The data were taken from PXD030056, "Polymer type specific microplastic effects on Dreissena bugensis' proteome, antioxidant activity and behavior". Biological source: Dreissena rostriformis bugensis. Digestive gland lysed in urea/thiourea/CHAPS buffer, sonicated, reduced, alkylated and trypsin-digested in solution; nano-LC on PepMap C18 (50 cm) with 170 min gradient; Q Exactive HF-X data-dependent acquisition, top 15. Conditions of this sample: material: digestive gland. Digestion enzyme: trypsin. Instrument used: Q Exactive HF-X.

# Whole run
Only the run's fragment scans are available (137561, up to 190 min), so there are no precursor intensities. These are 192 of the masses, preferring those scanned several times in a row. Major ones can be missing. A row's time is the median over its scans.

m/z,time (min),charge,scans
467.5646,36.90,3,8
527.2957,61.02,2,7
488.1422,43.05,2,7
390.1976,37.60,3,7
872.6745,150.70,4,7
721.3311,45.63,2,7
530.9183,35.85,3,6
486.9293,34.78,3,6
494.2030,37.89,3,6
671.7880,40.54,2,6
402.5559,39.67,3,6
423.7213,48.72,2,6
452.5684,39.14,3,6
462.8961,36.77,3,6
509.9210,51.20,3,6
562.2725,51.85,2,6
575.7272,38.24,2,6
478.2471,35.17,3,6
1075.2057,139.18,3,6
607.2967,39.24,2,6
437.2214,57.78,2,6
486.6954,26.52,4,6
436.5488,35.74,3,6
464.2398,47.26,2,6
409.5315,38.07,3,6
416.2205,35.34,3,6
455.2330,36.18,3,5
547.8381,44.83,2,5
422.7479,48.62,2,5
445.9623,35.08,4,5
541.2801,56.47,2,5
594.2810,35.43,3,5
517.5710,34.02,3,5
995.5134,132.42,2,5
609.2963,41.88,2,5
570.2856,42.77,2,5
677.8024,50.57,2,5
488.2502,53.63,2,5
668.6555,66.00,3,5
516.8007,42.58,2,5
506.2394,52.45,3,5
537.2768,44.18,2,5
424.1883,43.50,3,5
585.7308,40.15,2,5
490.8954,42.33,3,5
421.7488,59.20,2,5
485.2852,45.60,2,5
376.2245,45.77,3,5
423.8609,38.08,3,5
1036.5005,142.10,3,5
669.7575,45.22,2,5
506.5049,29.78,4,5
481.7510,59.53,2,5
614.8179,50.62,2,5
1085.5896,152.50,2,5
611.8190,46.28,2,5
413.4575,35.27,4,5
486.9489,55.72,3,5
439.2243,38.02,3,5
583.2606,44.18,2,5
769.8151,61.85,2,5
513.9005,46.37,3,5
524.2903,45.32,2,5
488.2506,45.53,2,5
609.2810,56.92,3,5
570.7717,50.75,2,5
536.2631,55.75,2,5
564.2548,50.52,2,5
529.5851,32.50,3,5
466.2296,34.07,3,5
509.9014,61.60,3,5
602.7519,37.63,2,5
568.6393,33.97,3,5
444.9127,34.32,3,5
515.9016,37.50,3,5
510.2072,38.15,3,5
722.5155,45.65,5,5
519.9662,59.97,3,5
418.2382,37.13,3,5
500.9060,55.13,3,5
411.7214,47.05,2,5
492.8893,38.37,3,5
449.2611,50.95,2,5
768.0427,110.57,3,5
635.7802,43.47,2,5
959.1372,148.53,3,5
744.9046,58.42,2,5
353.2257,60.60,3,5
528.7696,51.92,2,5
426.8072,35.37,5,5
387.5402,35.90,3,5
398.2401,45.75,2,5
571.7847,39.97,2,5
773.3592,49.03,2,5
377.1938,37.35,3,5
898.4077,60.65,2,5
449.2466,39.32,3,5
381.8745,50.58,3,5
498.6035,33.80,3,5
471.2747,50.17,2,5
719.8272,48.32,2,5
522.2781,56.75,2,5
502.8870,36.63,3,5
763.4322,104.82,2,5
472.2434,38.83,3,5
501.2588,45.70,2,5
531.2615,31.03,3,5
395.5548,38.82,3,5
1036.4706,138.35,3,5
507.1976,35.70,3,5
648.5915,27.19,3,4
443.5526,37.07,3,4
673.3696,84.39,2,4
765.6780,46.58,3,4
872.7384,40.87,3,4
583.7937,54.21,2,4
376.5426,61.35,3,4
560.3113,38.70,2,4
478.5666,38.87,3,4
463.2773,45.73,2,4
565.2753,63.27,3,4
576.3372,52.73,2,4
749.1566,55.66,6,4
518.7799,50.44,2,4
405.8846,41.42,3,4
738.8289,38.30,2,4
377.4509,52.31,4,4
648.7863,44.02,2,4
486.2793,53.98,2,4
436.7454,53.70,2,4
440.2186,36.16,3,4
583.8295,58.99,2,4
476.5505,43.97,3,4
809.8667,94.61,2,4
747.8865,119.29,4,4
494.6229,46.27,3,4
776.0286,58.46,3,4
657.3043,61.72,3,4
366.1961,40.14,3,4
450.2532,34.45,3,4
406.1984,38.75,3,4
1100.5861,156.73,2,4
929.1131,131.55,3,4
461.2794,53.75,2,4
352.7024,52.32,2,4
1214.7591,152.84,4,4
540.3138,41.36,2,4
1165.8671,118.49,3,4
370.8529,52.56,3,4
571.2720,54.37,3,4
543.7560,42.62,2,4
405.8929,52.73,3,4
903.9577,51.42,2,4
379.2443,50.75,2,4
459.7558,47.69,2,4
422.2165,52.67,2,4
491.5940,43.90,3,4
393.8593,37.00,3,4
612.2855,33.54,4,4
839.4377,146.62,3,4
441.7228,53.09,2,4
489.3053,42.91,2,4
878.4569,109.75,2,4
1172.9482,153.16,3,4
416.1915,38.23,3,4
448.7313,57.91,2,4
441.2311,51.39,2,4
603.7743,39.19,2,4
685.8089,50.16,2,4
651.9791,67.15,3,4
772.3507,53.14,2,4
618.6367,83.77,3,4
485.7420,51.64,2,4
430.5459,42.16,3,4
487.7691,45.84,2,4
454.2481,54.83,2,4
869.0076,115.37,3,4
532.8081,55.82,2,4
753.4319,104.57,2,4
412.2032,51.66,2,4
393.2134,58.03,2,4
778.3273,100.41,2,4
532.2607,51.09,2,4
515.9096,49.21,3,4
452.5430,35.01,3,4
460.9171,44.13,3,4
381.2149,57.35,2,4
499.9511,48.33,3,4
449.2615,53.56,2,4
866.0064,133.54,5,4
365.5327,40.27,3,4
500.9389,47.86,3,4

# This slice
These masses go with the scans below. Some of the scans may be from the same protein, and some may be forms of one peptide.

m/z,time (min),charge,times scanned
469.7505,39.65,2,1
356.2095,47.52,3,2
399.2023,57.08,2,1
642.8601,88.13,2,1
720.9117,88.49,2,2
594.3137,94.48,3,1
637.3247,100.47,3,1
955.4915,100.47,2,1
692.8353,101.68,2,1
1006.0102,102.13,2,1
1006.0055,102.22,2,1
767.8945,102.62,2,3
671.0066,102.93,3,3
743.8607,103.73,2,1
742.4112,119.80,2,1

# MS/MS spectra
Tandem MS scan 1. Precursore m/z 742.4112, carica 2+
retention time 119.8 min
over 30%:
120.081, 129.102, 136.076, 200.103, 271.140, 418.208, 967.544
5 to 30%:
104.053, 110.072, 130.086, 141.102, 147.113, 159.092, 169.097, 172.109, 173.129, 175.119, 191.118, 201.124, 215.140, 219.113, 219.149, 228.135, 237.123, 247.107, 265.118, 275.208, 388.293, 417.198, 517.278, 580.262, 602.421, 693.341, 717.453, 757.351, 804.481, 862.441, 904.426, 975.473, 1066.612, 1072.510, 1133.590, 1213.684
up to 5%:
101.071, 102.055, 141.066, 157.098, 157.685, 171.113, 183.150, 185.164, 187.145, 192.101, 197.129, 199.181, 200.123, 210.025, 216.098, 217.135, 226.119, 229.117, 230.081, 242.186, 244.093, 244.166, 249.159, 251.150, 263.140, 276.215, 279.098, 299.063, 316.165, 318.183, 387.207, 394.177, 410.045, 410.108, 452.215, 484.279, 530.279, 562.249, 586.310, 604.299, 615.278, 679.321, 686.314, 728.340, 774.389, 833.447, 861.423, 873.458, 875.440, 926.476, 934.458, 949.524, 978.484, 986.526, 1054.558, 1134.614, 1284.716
Candidates, best first:
  [Carbamyl]-GVAFVYSDTLLKK (0.85)
  another sequence or form (0.15)
Annotated peaks: 147.113 -> y1 | 275.208 -> y2 | 388.293 -> y3 | 602.421 -> y5 | 717.453 -> y6 | 804.481 -> y7 | 967.544 -> y8 | 484.279 -> y8(2+) | 1066.612 -> y9 | 1213.684 -> y10 | 1284.716 -> y11 | 200.103 -> b2 | 271.140 -> b3 | 418.208 -> b4 | 517.278 -> b5 | 129.102 -> y1-H2O | 130.086 -> y1-NH3 | 172.109 -> a2 | 171.113 -> internal-VA | 187.145 -> internal-TL-CO | 191.118 -> internal-AF-CO | 197.129 -> internal-TL-H2O | 215.140 -> internal-TL | 219.113 -> internal-AF | 242.186 -> internal-LK | 263.140 -> internal-VY | 318.183 -> internal-VAF | 417.198 -> internal-SDTL | 120.081 -> immonium F | 136.076 -> immonium Y

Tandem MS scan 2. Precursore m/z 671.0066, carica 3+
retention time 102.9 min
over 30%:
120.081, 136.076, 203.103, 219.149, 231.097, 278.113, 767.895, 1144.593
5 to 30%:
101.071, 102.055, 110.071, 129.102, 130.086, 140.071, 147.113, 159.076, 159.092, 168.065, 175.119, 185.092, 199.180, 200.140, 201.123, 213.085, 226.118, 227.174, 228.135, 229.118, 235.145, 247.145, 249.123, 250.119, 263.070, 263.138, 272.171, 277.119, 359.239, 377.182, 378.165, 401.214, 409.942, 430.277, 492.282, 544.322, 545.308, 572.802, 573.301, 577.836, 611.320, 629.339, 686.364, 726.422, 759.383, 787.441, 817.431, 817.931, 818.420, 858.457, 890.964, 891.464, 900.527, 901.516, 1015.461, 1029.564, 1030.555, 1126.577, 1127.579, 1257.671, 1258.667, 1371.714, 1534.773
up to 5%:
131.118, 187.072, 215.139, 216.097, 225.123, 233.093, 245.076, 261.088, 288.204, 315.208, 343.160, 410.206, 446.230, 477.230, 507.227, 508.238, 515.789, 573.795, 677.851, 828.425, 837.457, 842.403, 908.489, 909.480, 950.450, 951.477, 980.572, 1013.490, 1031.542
Candidates, best first:
  TEFVYNIDEIDKNAAIR (0.99)
Annotated peaks: 175.119 -> y1 | 288.204 -> y2 | 359.239 -> y3 | 430.277 -> y4 | 544.322 -> y5 | 787.441 -> y7 | 900.527 -> y8 | 1029.564 -> y9 | 1144.593 -> y10 | 572.802 -> y10(2+) | 1257.671 -> y11 | 629.339 -> y11(2+) | 1371.714 -> y12 | 686.364 -> y12(2+) | 1534.773 -> y13 | 767.895 -> y13(2+) | 817.431 -> y14(2+) | 890.964 -> y15(2+) | 231.097 -> b2 | 378.165 -> b3 | 477.230 -> b4 | 1126.577 -> y10-H2O | 1127.579 -> y10-NH3 | 677.851 -> y12-NH3(2+) | 759.383 -> y13-NH3(2+) | 213.085 -> b2-H2O | 203.103 -> a2 | 200.140 -> internal-NI-CO | 201.123 -> internal-ID-CO | 219.149 -> internal-FV-CO | 228.135 -> internal-NI | 229.118 -> internal-ID | 235.145 -> internal-VY-CO | 245.076 -> internal-DE | 247.145 -> internal-FV | 249.123 -> internal-EF-CO | 250.119 -> internal-YN-CO | 263.138 -> internal-VY | 277.119 -> internal-EF | 278.113 -> internal-YN | 343.160 -> internal-NID | 377.182 -> internal-VYN | 410.206 -> internal-FVY | 102.055 -> immonium E | 120.081 -> immonium F | 136.076 -> immonium Y | 573.301 -> y10(2+)+i | 817.931 -> y14(2+)+i | 891.464 -> y15(2+)+i | 1258.667 -> y11+i

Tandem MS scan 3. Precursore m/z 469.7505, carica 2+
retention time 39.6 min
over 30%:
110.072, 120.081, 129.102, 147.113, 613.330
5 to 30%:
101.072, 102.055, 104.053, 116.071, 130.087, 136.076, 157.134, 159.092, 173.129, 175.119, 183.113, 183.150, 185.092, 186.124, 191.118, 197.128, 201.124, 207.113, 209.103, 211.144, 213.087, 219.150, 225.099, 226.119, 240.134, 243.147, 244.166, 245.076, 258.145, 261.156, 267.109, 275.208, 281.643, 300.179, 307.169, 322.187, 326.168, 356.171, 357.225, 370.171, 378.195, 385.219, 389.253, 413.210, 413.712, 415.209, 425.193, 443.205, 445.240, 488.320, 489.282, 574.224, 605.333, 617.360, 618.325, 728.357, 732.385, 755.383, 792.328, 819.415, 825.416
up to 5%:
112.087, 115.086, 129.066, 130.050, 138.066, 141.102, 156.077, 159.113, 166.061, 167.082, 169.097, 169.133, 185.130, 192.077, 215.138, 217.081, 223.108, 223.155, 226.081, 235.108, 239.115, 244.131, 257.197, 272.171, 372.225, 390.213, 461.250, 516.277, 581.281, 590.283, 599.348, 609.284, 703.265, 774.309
Candidates, best first:
  LPDPASNPK (0.99)
Annotated peaks: 147.113 -> y1 | 244.166 -> y2 | 445.240 -> y4 | 516.277 -> y5 | 613.330 -> y6 | 307.169 -> y6(2+) | 728.357 -> y7 | 825.416 -> y8 | 413.210 -> y8(2+) | 211.144 -> b2 | 326.168 -> b3 | 129.102 -> y1-H2O | 130.087 -> y1-NH3 | 356.171 -> y7-NH3(2+) | 183.150 -> a2 | 370.171 -> internal-PASN

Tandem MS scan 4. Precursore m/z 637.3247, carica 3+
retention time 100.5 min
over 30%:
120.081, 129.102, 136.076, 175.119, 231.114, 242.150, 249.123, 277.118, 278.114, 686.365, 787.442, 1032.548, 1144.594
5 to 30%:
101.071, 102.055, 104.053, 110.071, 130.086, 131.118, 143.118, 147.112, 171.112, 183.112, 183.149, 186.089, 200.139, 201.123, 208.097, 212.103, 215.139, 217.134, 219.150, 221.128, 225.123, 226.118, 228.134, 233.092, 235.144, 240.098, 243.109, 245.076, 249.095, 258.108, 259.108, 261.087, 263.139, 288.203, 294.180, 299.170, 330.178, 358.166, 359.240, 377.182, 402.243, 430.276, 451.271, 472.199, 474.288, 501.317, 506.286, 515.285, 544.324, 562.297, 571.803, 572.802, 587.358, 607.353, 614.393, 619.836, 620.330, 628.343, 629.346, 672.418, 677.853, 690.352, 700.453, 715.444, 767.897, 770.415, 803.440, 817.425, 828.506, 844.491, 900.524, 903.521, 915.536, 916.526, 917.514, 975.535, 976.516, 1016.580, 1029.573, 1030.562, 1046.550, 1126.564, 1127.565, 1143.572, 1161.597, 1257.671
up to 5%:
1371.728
Compared with scan 2, the neutral mass is about 101.05 Da lighter. Recurring here: that scan's y10, y10(2+), y11, y11(2+), y12, y12(2+), y13(2+) and y14(2+). Shifted by that mass: that scan's b3 to 277.118 (b2 here).
Candidates, best first:
  EFVYNIDEIDKNAAIR (0.99)
Annotated peaks: 175.119 -> y1 | 288.203 -> y2 | 359.240 -> y3 | 430.276 -> y4 | 544.324 -> y5 | 672.418 -> y6 | 787.442 -> y7 | 900.524 -> y8 | 1029.573 -> y9 | 515.285 -> y9(2+) | 1144.594 -> y10 | 572.802 -> y10(2+) | 1257.671 -> y11 | 629.346 -> y11(2+) | 1371.728 -> y12 | 686.365 -> y12(2+) | 767.897 -> y13(2+) | 817.425 -> y14(2+) | 277.118 -> b2 | 770.415 -> y7-NH3 | 506.286 -> y9-H2O(2+) | 1127.565 -> y10-NH3 | 620.330 -> y11-H2O(2+) | 677.853 -> y12-NH3(2+) | 259.108 -> b2-H2O | 102.055 -> a1 | 249.123 -> a2 | 186.089 -> internal-NA | 200.139 -> internal-NI-CO | 228.134 -> internal-NI | 235.144 -> internal-VY-CO | 245.076 -> internal-DE | 263.139 -> internal-VY | 278.114 -> internal-YN | 377.182 -> internal-VYN | 120.081 -> immonium F | 136.076 -> immonium Y

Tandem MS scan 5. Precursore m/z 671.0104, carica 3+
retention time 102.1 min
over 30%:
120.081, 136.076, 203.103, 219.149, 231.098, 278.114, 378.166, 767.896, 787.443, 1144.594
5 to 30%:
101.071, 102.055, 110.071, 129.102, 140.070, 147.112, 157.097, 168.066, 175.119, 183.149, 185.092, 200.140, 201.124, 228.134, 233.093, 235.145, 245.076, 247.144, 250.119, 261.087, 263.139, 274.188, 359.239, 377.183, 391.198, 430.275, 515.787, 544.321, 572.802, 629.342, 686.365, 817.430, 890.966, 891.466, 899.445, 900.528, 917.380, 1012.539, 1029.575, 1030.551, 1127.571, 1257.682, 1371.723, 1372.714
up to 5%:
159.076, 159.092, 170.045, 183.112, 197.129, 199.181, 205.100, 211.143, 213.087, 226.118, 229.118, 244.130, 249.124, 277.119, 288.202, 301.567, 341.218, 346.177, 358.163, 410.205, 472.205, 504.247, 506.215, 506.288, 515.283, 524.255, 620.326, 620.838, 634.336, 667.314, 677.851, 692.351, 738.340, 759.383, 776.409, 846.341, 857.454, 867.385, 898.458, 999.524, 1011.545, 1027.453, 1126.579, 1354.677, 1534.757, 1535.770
The same precursor as scan 2. The peaks in common include that scan's y10(2+), y11, y11(2+), y12, y12(2+), y13(2+), y14(2+) and y15(2+).
Candidates, best first:
  TEFVYNIDEIDKNAAIR (0.99)
Annotated peaks: 175.119 -> y1 | 288.202 -> y2 | 359.239 -> y3 | 430.275 -> y4 | 544.321 -> y5 | 787.443 -> y7 | 900.528 -> y8 | 1029.575 -> y9 | 515.283 -> y9(2+) | 1144.594 -> y10 | 572.802 -> y10(2+) | 1257.682 -> y11 | 629.342 -> y11(2+) | 1371.723 -> y12 | 686.365 -> y12(2+) | 767.896 -> y13(2+) | 817.430 -> y14(2+) | 890.966 -> y15(2+) | 231.098 -> b2 | 378.166 -> b3 | 1012.539 -> y9-NH3 | 506.288 -> y9-H2O(2+) | 1126.579 -> y10-H2O | 1127.571 -> y10-NH3 | 677.851 -> y12-NH3(2+) | 759.383 -> y13-NH3(2+) | 213.087 -> b2-H2O | 203.103 -> a2 | 200.140 -> internal-NI-CO | 201.124 -> internal-ID-CO | 219.149 -> internal-FV-CO | 228.134 -> internal-NI | 229.118 -> internal-ID | 235.145 -> internal-VY-CO | 244.130 -> internal-DK | 245.076 -> internal-DE | 247.144 -> internal-FV | 249.124 -> internal-EF-CO | 250.119 -> internal-YN-CO | 263.139 -> internal-VY | 277.119 -> internal-EF | 278.114 -> internal-YN | 358.163 -> internal-IDE | 377.183 -> internal-VYN | 391.198 -> internal-YNI | 410.205 -> internal-FVY | 472.205 -> internal-NIDE | 524.255 -> internal-FVYN | 102.055 -> immonium E | 120.081 -> immonium F | 136.076 -> immonium Y | 891.466 -> y15(2+)+i | 1372.714 -> y12+i

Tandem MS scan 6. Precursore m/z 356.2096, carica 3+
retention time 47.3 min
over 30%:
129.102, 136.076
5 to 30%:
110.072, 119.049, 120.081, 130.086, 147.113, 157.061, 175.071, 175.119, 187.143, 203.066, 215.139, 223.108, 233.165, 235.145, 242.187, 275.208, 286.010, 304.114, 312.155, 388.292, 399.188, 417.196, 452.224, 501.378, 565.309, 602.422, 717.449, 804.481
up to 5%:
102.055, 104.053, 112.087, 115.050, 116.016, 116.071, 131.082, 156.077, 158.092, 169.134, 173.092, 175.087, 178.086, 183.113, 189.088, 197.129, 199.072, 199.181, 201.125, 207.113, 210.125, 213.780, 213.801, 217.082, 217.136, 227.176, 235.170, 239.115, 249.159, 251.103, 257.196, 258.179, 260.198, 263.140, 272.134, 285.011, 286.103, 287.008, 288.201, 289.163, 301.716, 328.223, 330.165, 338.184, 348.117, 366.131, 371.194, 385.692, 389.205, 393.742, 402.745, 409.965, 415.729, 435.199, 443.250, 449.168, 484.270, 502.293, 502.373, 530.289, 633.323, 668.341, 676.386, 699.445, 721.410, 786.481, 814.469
Relative to scan 1, the neutral mass is about 417.20 Da lighter. The peaks in common include that scan's y1, y2, y3, y5, y6, y7 and y8(2+).
Candidates, best first:
  VYSDTLLKK (0.99)
Annotated peaks: 147.113 -> y1 | 275.208 -> y2 | 388.292 -> y3 | 501.378 -> y4 | 602.422 -> y5 | 301.716 -> y5(2+) | 717.449 -> y6 | 804.481 -> y7 | 402.745 -> y7(2+) | 484.270 -> y8(2+) | 263.140 -> b2 | 129.102 -> y1-H2O | 130.086 -> y1-NH3 | 257.196 -> y2-H2O | 258.179 -> y2-NH3 | 699.445 -> y6-H2O | 786.481 -> y7-H2O | 393.742 -> y7-H2O(2+) | 235.145 -> a2 | 175.071 -> internal-SD-CO | 187.143 -> internal-TL-CO | 189.088 -> internal-DT-CO | 197.129 -> internal-TL-H2O | 199.072 -> internal-DT-H2O | 199.181 -> internal-LL-CO | 203.066 -> internal-SD | 215.139 -> internal-TL | 217.082 -> internal-DT | 223.108 -> internal-YS-CO | 227.176 -> internal-LL | 242.187 -> internal-LK | 251.103 -> internal-YS | 286.103 -> internal-SDT-H2O | 304.114 -> internal-SDT | 312.155 -> internal-DTL-H2O | 328.223 -> internal-TLL | 330.165 -> internal-DTL | 348.117 -> internal-YSD-H2O | 366.131 -> internal-YSD | 417.196 -> internal-SDTL | 443.250 -> internal-DTLL | 136.076 -> immonium Y

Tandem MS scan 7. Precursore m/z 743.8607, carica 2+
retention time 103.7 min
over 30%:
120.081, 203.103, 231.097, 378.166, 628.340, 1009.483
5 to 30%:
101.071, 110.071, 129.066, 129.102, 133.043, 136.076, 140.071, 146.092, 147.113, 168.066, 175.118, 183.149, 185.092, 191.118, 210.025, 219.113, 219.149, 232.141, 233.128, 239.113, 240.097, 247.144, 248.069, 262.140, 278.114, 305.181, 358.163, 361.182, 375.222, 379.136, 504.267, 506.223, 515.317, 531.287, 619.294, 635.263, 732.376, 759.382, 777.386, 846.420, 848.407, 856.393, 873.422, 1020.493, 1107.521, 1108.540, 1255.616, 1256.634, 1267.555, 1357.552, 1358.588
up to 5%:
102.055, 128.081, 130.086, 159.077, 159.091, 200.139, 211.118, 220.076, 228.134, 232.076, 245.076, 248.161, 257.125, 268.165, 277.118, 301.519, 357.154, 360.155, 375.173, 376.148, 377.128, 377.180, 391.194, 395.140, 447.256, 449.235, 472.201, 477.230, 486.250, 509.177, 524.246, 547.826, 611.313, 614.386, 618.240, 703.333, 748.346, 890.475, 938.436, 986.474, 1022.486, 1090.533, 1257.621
Candidates, best first:
  TEFVYNIDEIDK with an M+1 precursor (0.99)
Annotated peaks: 147.113 -> y1 | 262.140 -> y2 | 375.222 -> y3 | 504.267 -> y4 | 619.294 -> y5 | 732.376 -> y6 | 846.420 -> y7 | 1009.483 -> y8 | 1255.616 -> y10 | 231.097 -> b2 | 378.166 -> b3 | 477.230 -> b4 | 129.102 -> y1-H2O | 130.086 -> y1-NH3 | 486.250 -> y4-H2O | 1090.533 -> y9-H2O | 360.155 -> b3-H2O | 203.103 -> a2 | 200.139 -> internal-NI-CO | 219.149 -> internal-FV-CO | 228.134 -> internal-NI | 245.076 -> internal-DE | 247.144 -> internal-FV | 277.118 -> internal-EF | 278.114 -> internal-YN | 358.163 -> internal-IDE | 377.180 -> internal-VYN | 472.201 -> internal-NIDE | 506.223 -> internal-YNID | 102.055 -> immonium E | 120.081 -> immonium F | 136.076 -> immonium Y

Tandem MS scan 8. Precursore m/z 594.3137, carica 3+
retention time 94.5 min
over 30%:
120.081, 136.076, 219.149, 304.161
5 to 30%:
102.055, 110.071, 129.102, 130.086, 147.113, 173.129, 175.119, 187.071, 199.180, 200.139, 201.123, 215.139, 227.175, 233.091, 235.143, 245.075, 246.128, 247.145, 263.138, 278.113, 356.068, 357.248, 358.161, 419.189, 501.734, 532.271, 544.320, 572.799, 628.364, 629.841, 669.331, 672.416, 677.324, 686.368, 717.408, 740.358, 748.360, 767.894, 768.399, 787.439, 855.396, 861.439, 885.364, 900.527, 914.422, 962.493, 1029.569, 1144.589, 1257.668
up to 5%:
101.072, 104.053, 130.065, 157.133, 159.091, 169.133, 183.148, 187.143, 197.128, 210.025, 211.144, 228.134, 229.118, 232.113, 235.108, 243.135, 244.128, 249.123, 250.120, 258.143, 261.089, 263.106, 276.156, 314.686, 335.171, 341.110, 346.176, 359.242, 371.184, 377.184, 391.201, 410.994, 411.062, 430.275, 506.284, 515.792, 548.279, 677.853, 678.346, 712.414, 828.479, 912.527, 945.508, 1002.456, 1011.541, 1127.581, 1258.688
Compared with scan 4, this peptide measures about 129.03 Da lighter. Recurring here: that scan's y7, y8, y9, y10, y10(2+), y11, y12(2+) and y13(2+).
Candidates, best first:
  FVYNIDEIDKNAAIR (0.99)
Annotated peaks: 175.119 -> y1 | 359.242 -> y3 | 430.275 -> y4 | 544.320 -> y5 | 672.416 -> y6 | 787.439 -> y7 | 900.527 -> y8 | 1029.569 -> y9 | 1144.589 -> y10 | 572.799 -> y10(2+) | 1257.668 -> y11 | 686.368 -> y12(2+) | 767.894 -> y13(2+) | 247.145 -> b2 | 1011.541 -> y9-H2O | 506.284 -> y9-H2O(2+) | 1127.581 -> y10-NH3 | 677.853 -> y12-NH3(2+) | 219.149 -> a2 | 200.139 -> internal-NI-CO | 201.123 -> internal-ID-CO | 215.139 -> internal-EI-CO | 228.134 -> internal-NI | 229.118 -> internal-ID | 235.143 -> internal-VY-CO | 243.135 -> internal-EI | 244.128 -> internal-DK | 245.075 -> internal-DE | 250.120 -> internal-YN-CO | 263.138 -> internal-VY | 278.113 -> internal-YN | 358.161 -> internal-IDE | 377.184 -> internal-VYN | 391.201 -> internal-YNI | 102.055 -> immonium E | 120.081 -> immonium F | 136.076 -> immonium Y | 768.399 -> y13(2+)+i

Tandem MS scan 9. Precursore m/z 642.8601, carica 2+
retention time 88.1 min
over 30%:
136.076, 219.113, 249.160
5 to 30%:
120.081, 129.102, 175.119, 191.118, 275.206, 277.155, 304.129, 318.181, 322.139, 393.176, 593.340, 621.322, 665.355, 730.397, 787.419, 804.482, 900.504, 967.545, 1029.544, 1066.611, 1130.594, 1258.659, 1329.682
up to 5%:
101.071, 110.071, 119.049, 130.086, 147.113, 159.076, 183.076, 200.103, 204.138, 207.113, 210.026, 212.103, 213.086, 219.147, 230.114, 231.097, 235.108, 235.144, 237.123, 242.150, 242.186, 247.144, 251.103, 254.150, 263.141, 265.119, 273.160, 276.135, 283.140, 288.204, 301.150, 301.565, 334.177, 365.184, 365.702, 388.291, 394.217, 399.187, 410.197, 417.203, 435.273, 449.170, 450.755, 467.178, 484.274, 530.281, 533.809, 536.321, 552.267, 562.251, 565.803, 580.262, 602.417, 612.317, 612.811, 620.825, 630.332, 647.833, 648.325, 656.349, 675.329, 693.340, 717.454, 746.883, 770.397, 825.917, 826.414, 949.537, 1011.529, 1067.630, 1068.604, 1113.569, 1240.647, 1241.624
Against scan 6, the neutral mass is about 218.10 Da heavier. The peaks in common include that scan's y1, y2, y3, y5, y6, y7 and y8(2+).
Candidates, best first:
  AFVYSDTLLKK (0.99)
Annotated peaks: 147.113 -> y1 | 275.206 -> y2 | 388.291 -> y3 | 602.417 -> y5 | 717.454 -> y6 | 804.482 -> y7 | 967.545 -> y8 | 484.274 -> y8(2+) | 1066.611 -> y9 | 533.809 -> y9(2+) | 219.113 -> b2 | 318.181 -> b3 | 129.102 -> y1-H2O | 130.086 -> y1-NH3 | 949.537 -> y8-H2O | 191.118 -> a2 | 467.178 -> internal-YSDT | 120.081 -> immonium F | 136.076 -> immonium Y

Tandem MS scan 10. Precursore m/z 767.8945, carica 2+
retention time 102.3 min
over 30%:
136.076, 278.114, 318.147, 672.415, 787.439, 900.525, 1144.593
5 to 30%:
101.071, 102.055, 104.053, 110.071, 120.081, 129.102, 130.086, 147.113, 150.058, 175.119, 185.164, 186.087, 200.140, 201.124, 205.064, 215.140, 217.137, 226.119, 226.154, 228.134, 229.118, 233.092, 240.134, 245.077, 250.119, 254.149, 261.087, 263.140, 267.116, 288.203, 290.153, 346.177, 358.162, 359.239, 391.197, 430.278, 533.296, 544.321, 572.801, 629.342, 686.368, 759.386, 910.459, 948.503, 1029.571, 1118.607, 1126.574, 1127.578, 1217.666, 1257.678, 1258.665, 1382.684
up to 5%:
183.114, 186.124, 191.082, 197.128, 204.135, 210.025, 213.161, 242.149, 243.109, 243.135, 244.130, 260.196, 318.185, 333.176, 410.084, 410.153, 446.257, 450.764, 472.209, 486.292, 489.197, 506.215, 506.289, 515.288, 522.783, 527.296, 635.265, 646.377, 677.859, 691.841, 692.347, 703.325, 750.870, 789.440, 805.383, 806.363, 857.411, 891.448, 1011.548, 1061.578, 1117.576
Compared with scan 8, this peptide measures about 246.14 Da lighter. Shared peaks include scan 8's y6, y7, y8, y9, y10, y10(2+), y11 and y12(2+).
Candidates, best first:
  YNIDEIDKNAAIR (0.99)
Annotated peaks: 175.119 -> y1 | 288.203 -> y2 | 359.239 -> y3 | 430.278 -> y4 | 544.321 -> y5 | 672.415 -> y6 | 787.439 -> y7 | 900.525 -> y8 | 450.764 -> y8(2+) | 1029.571 -> y9 | 515.288 -> y9(2+) | 1144.593 -> y10 | 572.801 -> y10(2+) | 1257.678 -> y11 | 629.342 -> y11(2+) | 686.368 -> y12(2+) | 278.114 -> b2 | 391.197 -> b3 | 635.265 -> b5 | 527.296 -> y5-NH3 | 1011.548 -> y9-H2O | 1126.574 -> y10-H2O | 1127.578 -> y10-NH3 | 677.859 -> y12-NH3(2+) | 261.087 -> b2-NH3 | 489.197 -> b4-NH3 | 250.119 -> a2 | 759.386 -> parent-NH3(2+) | 186.087 -> internal-NA | 200.140 -> internal-NI-CO | 201.124 -> internal-ID-CO | 215.140 -> internal-EI-CO | 228.134 -> internal-NI | 229.118 -> internal-ID | 243.135 -> internal-EI | 244.130 -> internal-DK | 245.077 -> internal-DE | 358.162 -> internal-IDE | 102.055 -> immonium E | 136.076 -> immonium Y

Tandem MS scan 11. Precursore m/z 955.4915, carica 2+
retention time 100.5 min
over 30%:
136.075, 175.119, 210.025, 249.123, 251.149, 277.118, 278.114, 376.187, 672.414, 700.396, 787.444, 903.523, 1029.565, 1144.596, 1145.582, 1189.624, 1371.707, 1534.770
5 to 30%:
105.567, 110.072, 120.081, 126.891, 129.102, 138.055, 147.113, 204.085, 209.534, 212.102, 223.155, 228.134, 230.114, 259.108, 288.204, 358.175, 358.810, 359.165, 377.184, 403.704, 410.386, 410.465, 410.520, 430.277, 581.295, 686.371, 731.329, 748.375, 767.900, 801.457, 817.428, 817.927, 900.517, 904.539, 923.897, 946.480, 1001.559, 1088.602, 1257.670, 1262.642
Same neutral mass as scan 4, in a different charge state and at about the same time. Recurring here: scan 4's y8, y9, y10, y11, y12, y12(2+), y13(2+) and y14(2+).
Candidates, best first:
  EFVYNIDEIDKNAAIR (0.99)
Annotated peaks: 175.119 -> y1 | 288.204 -> y2 | 430.277 -> y4 | 672.414 -> y6 | 787.444 -> y7 | 900.517 -> y8 | 1029.565 -> y9 | 1144.596 -> y10 | 1257.670 -> y11 | 1371.707 -> y12 | 686.371 -> y12(2+) | 1534.770 -> y13 | 767.900 -> y13(2+) | 817.428 -> y14(2+) | 277.118 -> b2 | 376.187 -> b3 | 259.108 -> b2-H2O | 358.175 -> b3-H2O | 748.375 -> b6-H2O | 249.123 -> a2 | 946.480 -> parent-H2O(2+) | 228.134 -> internal-NI | 278.114 -> internal-YN | 377.184 -> internal-VYN | 120.081 -> immonium F | 136.075 -> immonium Y | 817.927 -> y14(2+)+i

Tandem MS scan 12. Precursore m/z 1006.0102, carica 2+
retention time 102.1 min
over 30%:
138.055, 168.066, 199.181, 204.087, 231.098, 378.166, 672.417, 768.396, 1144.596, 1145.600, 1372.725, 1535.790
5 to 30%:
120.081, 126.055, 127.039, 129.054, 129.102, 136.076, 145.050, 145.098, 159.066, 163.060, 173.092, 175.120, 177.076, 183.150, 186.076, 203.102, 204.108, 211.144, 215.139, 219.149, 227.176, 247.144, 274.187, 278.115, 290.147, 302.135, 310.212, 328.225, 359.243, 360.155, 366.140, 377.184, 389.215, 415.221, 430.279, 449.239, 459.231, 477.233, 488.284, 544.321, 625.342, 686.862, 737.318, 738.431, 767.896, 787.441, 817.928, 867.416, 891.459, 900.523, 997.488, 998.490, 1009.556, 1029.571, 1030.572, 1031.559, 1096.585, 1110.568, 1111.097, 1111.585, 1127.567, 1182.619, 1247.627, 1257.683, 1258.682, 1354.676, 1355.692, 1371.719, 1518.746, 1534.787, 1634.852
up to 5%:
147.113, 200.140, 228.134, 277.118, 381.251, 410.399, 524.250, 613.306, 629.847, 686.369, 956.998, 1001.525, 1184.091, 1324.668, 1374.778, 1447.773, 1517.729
The same neutral mass as scan 5, in a different charge state and at about the same time. Shared peaks include scan 5's y7, y8, y9, y10, y11, y12, y12(2+) and y13(2+).
Candidates, best first:
  TEFVYNIDEIDKNAAIR (0.99)
Annotated peaks: 175.120 -> y1 | 359.243 -> y3 | 430.279 -> y4 | 544.321 -> y5 | 672.417 -> y6 | 787.441 -> y7 | 900.523 -> y8 | 1029.571 -> y9 | 1144.596 -> y10 | 1257.683 -> y11 | 1371.719 -> y12 | 686.369 -> y12(2+) | 1534.787 -> y13 | 767.896 -> y13(2+) | 231.098 -> b2 | 378.166 -> b3 | 477.233 -> b4 | 867.416 -> b7 | 1127.567 -> y10-NH3 | 360.155 -> b3-H2O | 459.231 -> b4-H2O | 737.318 -> b6-NH3 | 203.102 -> a2 | 449.239 -> a4 | 997.488 -> parent-NH3(2+) | 377.184 -> internal-VYN | 524.250 -> internal-FVYN | 120.081 -> immonium F | 136.076 -> immonium Y | 204.108 -> a2+i | 1258.682 -> y11+i

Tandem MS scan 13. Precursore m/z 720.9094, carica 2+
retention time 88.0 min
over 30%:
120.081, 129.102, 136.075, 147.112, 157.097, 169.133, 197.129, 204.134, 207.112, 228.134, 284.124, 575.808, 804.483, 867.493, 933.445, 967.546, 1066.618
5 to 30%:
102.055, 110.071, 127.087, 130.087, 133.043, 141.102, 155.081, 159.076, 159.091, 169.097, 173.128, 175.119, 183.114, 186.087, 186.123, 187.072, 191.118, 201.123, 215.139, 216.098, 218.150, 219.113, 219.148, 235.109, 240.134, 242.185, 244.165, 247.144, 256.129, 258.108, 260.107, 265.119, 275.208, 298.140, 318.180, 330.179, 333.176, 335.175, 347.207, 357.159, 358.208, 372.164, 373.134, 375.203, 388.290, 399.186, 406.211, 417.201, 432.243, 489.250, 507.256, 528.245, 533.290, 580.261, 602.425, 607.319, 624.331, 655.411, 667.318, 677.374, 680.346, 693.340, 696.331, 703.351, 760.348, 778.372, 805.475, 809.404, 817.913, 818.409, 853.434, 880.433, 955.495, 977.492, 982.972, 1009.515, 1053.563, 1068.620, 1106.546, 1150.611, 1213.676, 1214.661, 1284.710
Against scan 1, the neutral mass is about 43.00 Da lighter. Shared peaks include scan 1's y2, y3, y5, y7, y8, y9, y10 and y11. Moved by the same mass: scan 1's b2 to 157.097, b3 to 228.134, b4 to 375.203.
Candidates, best first:
  GVAFVYSDTLLKK (0.99)
Annotated peaks: 147.112 -> y1 | 275.208 -> y2 | 388.290 -> y3 | 602.425 -> y5 | 804.483 -> y7 | 967.546 -> y8 | 1066.618 -> y9 | 1213.676 -> y10 | 1284.710 -> y11 | 157.097 -> b2 | 228.134 -> b3 | 375.203 -> b4 | 130.087 -> y1-NH3 | 129.102 -> a2 | 347.207 -> a4 | 318.180 -> internal-VAF | 417.201 -> internal-SDTL | 120.081 -> immonium F | 136.075 -> immonium Y
Likely co-fragmented peptide: EYPGEPDALLNPK, 2+, precursor 721.86. Ions: 244.165 -> y2 | 358.208 -> y3 | 655.411 -> y6 | 867.493 -> y8 | 1053.563 -> y10 | 1150.611 -> y11

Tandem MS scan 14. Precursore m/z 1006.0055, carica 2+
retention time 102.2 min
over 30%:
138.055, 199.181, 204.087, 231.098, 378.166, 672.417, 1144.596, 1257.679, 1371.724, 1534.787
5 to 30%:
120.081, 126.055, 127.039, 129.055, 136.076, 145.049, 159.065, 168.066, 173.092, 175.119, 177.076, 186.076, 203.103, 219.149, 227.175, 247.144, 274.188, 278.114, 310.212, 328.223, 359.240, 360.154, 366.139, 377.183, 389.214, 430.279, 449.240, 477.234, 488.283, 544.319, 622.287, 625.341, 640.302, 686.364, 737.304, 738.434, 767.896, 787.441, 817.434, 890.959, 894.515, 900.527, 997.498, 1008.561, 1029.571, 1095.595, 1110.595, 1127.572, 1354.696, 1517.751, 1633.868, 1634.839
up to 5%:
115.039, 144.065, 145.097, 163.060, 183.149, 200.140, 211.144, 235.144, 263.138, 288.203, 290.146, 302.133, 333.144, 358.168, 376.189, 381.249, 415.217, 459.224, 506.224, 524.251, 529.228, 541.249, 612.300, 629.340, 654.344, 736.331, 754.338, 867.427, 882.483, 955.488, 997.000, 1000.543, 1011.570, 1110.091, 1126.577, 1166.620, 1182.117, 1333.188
The same neutral mass as scan 2, at another charge. Recurring here: that scan's y11, y11(2+), y12, y12(2+), y13, y13(2+), y14(2+) and y15(2+).
Candidates, best first:
  TEFVYNIDEIDKNAAIR (0.99)
Annotated peaks: 175.119 -> y1 | 288.203 -> y2 | 359.240 -> y3 | 430.279 -> y4 | 544.319 -> y5 | 672.417 -> y6 | 787.441 -> y7 | 900.527 -> y8 | 1029.571 -> y9 | 1144.596 -> y10 | 1257.679 -> y11 | 629.340 -> y11(2+) | 1371.724 -> y12 | 686.364 -> y12(2+) | 1534.787 -> y13 | 767.896 -> y13(2+) | 1633.868 -> y14 | 817.434 -> y14(2+) | 890.959 -> y15(2+) | 955.488 -> y16(2+) | 231.098 -> b2 | 378.166 -> b3 | 477.234 -> b4 | 640.302 -> b5 | 754.338 -> b6 | 867.427 -> b7 | 1126.577 -> y10-H2O | 1127.572 -> y10-NH3 | 1354.696 -> y12-NH3 | 1517.751 -> y13-NH3 | 360.154 -> b3-H2O | 459.224 -> b4-H2O | 622.287 -> b5-H2O | 736.331 -> b6-H2O | 203.103 -> a2 | 449.240 -> a4 | 612.300 -> a5 | 997.000 -> parent-H2O(2+) | 997.498 -> parent-NH3(2+) | 219.149 -> internal-FV-CO | 235.144 -> internal-VY-CO | 247.144 -> internal-FV | 263.138 -> internal-VY | 278.114 -> internal-YN | 376.189 -> internal-EFV | 377.183 -> internal-VYN | 506.224 -> internal-YNID | 524.251 -> internal-FVYN | 120.081 -> immonium F | 136.076 -> immonium Y

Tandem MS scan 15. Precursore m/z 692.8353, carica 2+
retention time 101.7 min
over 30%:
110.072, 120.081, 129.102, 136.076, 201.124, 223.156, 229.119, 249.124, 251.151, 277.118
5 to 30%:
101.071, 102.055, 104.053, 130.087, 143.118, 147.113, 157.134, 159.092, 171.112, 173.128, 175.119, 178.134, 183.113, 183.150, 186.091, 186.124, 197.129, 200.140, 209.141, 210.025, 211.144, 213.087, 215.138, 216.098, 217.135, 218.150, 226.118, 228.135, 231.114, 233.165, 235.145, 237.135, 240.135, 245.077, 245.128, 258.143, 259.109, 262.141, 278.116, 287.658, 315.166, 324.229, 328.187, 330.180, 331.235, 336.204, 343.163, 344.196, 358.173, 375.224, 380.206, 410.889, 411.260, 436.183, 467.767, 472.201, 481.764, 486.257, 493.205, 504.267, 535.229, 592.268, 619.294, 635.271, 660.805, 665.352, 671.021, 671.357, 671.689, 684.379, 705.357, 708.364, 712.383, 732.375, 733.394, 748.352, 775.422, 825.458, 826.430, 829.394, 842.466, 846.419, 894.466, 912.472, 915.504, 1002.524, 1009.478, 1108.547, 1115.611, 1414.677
Compared with scan 4, the neutral mass is about 525.30 Da lighter. Shared peaks include that scan's b2. Shifted by that mass: that scan's y7 to 262.141 (y2 here), y8 to 375.224 (y3 here), y9 to 504.267 (y4 here), y10 to 619.294 (y5 here), y11 to 732.375 (y6 here).
Candidates, best first:
  EFVYNIDEIDK (0.99)
Annotated peaks: 147.113 -> y1 | 262.141 -> y2 | 375.224 -> y3 | 504.267 -> y4 | 619.294 -> y5 | 732.375 -> y6 | 846.419 -> y7 | 1009.478 -> y8 | 1108.547 -> y9 | 277.118 -> b2 | 129.102 -> y1-H2O | 130.087 -> y1-NH3 | 486.257 -> y4-H2O | 829.394 -> y7-NH3 | 259.109 -> b2-H2O | 358.173 -> b3-H2O | 102.055 -> a1 | 249.124 -> a2 | 343.163 -> internal-NID | 472.201 -> internal-NIDE | 120.081 -> immonium F | 136.076 -> immonium Y

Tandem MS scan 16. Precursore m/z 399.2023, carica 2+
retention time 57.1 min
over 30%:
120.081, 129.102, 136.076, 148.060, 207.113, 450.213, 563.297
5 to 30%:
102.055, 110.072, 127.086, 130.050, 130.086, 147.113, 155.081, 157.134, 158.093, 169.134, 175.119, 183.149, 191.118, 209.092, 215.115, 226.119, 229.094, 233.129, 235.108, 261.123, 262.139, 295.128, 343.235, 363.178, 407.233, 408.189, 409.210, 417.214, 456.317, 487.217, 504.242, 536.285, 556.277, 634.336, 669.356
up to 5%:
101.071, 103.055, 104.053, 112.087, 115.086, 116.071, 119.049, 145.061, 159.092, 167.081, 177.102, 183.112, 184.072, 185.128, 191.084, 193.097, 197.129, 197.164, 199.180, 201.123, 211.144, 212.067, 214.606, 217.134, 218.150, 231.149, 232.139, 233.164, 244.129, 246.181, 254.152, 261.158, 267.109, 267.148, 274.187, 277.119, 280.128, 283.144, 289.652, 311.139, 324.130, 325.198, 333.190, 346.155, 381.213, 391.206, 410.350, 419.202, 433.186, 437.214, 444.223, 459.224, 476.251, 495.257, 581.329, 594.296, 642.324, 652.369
Candidates, best first:
  YAISMGR (0.99)
Annotated peaks: 175.119 -> y1 | 232.139 -> y2 | 363.178 -> y3 | 450.213 -> y4 | 563.297 -> y5 | 634.336 -> y6 | 235.108 -> b2 | 158.093 -> y1-NH3 | 215.115 -> y2-NH3 | 346.155 -> y3-NH3 | 433.186 -> y4-NH3 | 417.214 -> b4-H2O | 207.113 -> a2 | 104.053 -> immonium M | 112.087 -> immonium R-NH3 | 136.076 -> immonium Y

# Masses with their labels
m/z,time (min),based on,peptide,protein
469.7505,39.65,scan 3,LPDPASNPK,Sulfatase N-terminal domain-containing protein (A0A9D4N937)
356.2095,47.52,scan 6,VYSDTLLKK,Sulfatase N-terminal domain-containing protein (A0A9D4N937)
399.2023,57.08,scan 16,YAISMGR,Calponin-homology (CH) domain-containing protein (A0A9D4RV60)
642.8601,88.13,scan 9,AFVYSDTLLKK,Sulfatase N-terminal domain-containing protein (A0A9D4N937)
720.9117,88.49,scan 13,GVAFVYSDTLLKK,Sulfatase N-terminal domain-containing protein (A0A9D4N937)
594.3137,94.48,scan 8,FVYNIDEIDKNAAIR,Sulfatase N-terminal domain-containing protein (A0A9D4N937)
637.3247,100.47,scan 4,EFVYNIDEIDKNAAIR,Sulfatase N-terminal domain-containing protein (A0A9D4N937)
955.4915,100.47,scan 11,EFVYNIDEIDKNAAIR,Sulfatase N-terminal domain-containing protein (A0A9D4N937)
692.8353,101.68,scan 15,EFVYNIDEIDK,Sulfatase N-terminal domain-containing protein (A0A9D4N937)
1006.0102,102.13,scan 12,TEFVYNIDEIDKNAAIR,Sulfatase N-terminal domain-containing protein (A0A9D4N937)
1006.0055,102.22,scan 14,TEFVYNIDEIDKNAAIR,Sulfatase N-terminal domain-containing protein (A0A9D4N937)
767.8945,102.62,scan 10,YNIDEIDKNAAIR,Sulfatase N-terminal domain-containing protein (A0A9D4N937)
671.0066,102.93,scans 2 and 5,TEFVYNIDEIDKNAAIR,Sulfatase N-terminal domain-containing protein (A0A9D4N937)
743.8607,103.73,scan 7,TEFVYNIDEIDK with an M+1 precursor,Sulfatase N-terminal domain-containing protein (A0A9D4N937)
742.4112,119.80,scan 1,[Carbamyl]-GVAFVYSDTLLKK,Sulfatase N-terminal domain-containing protein (A0A9D4N937)

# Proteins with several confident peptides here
- Scans 1, 2, 3, 4, 5, 6, 7, 8, 9, 10, 11, 12, 13, 14 and 15: 10 peptides of Sulfatase N-terminal domain-containing protein (DPMN_016123, A0A9D4N937, Dreissena polymorpha). These scans cover residues 264-276, 324-340 and 419-427 of its 438 residues.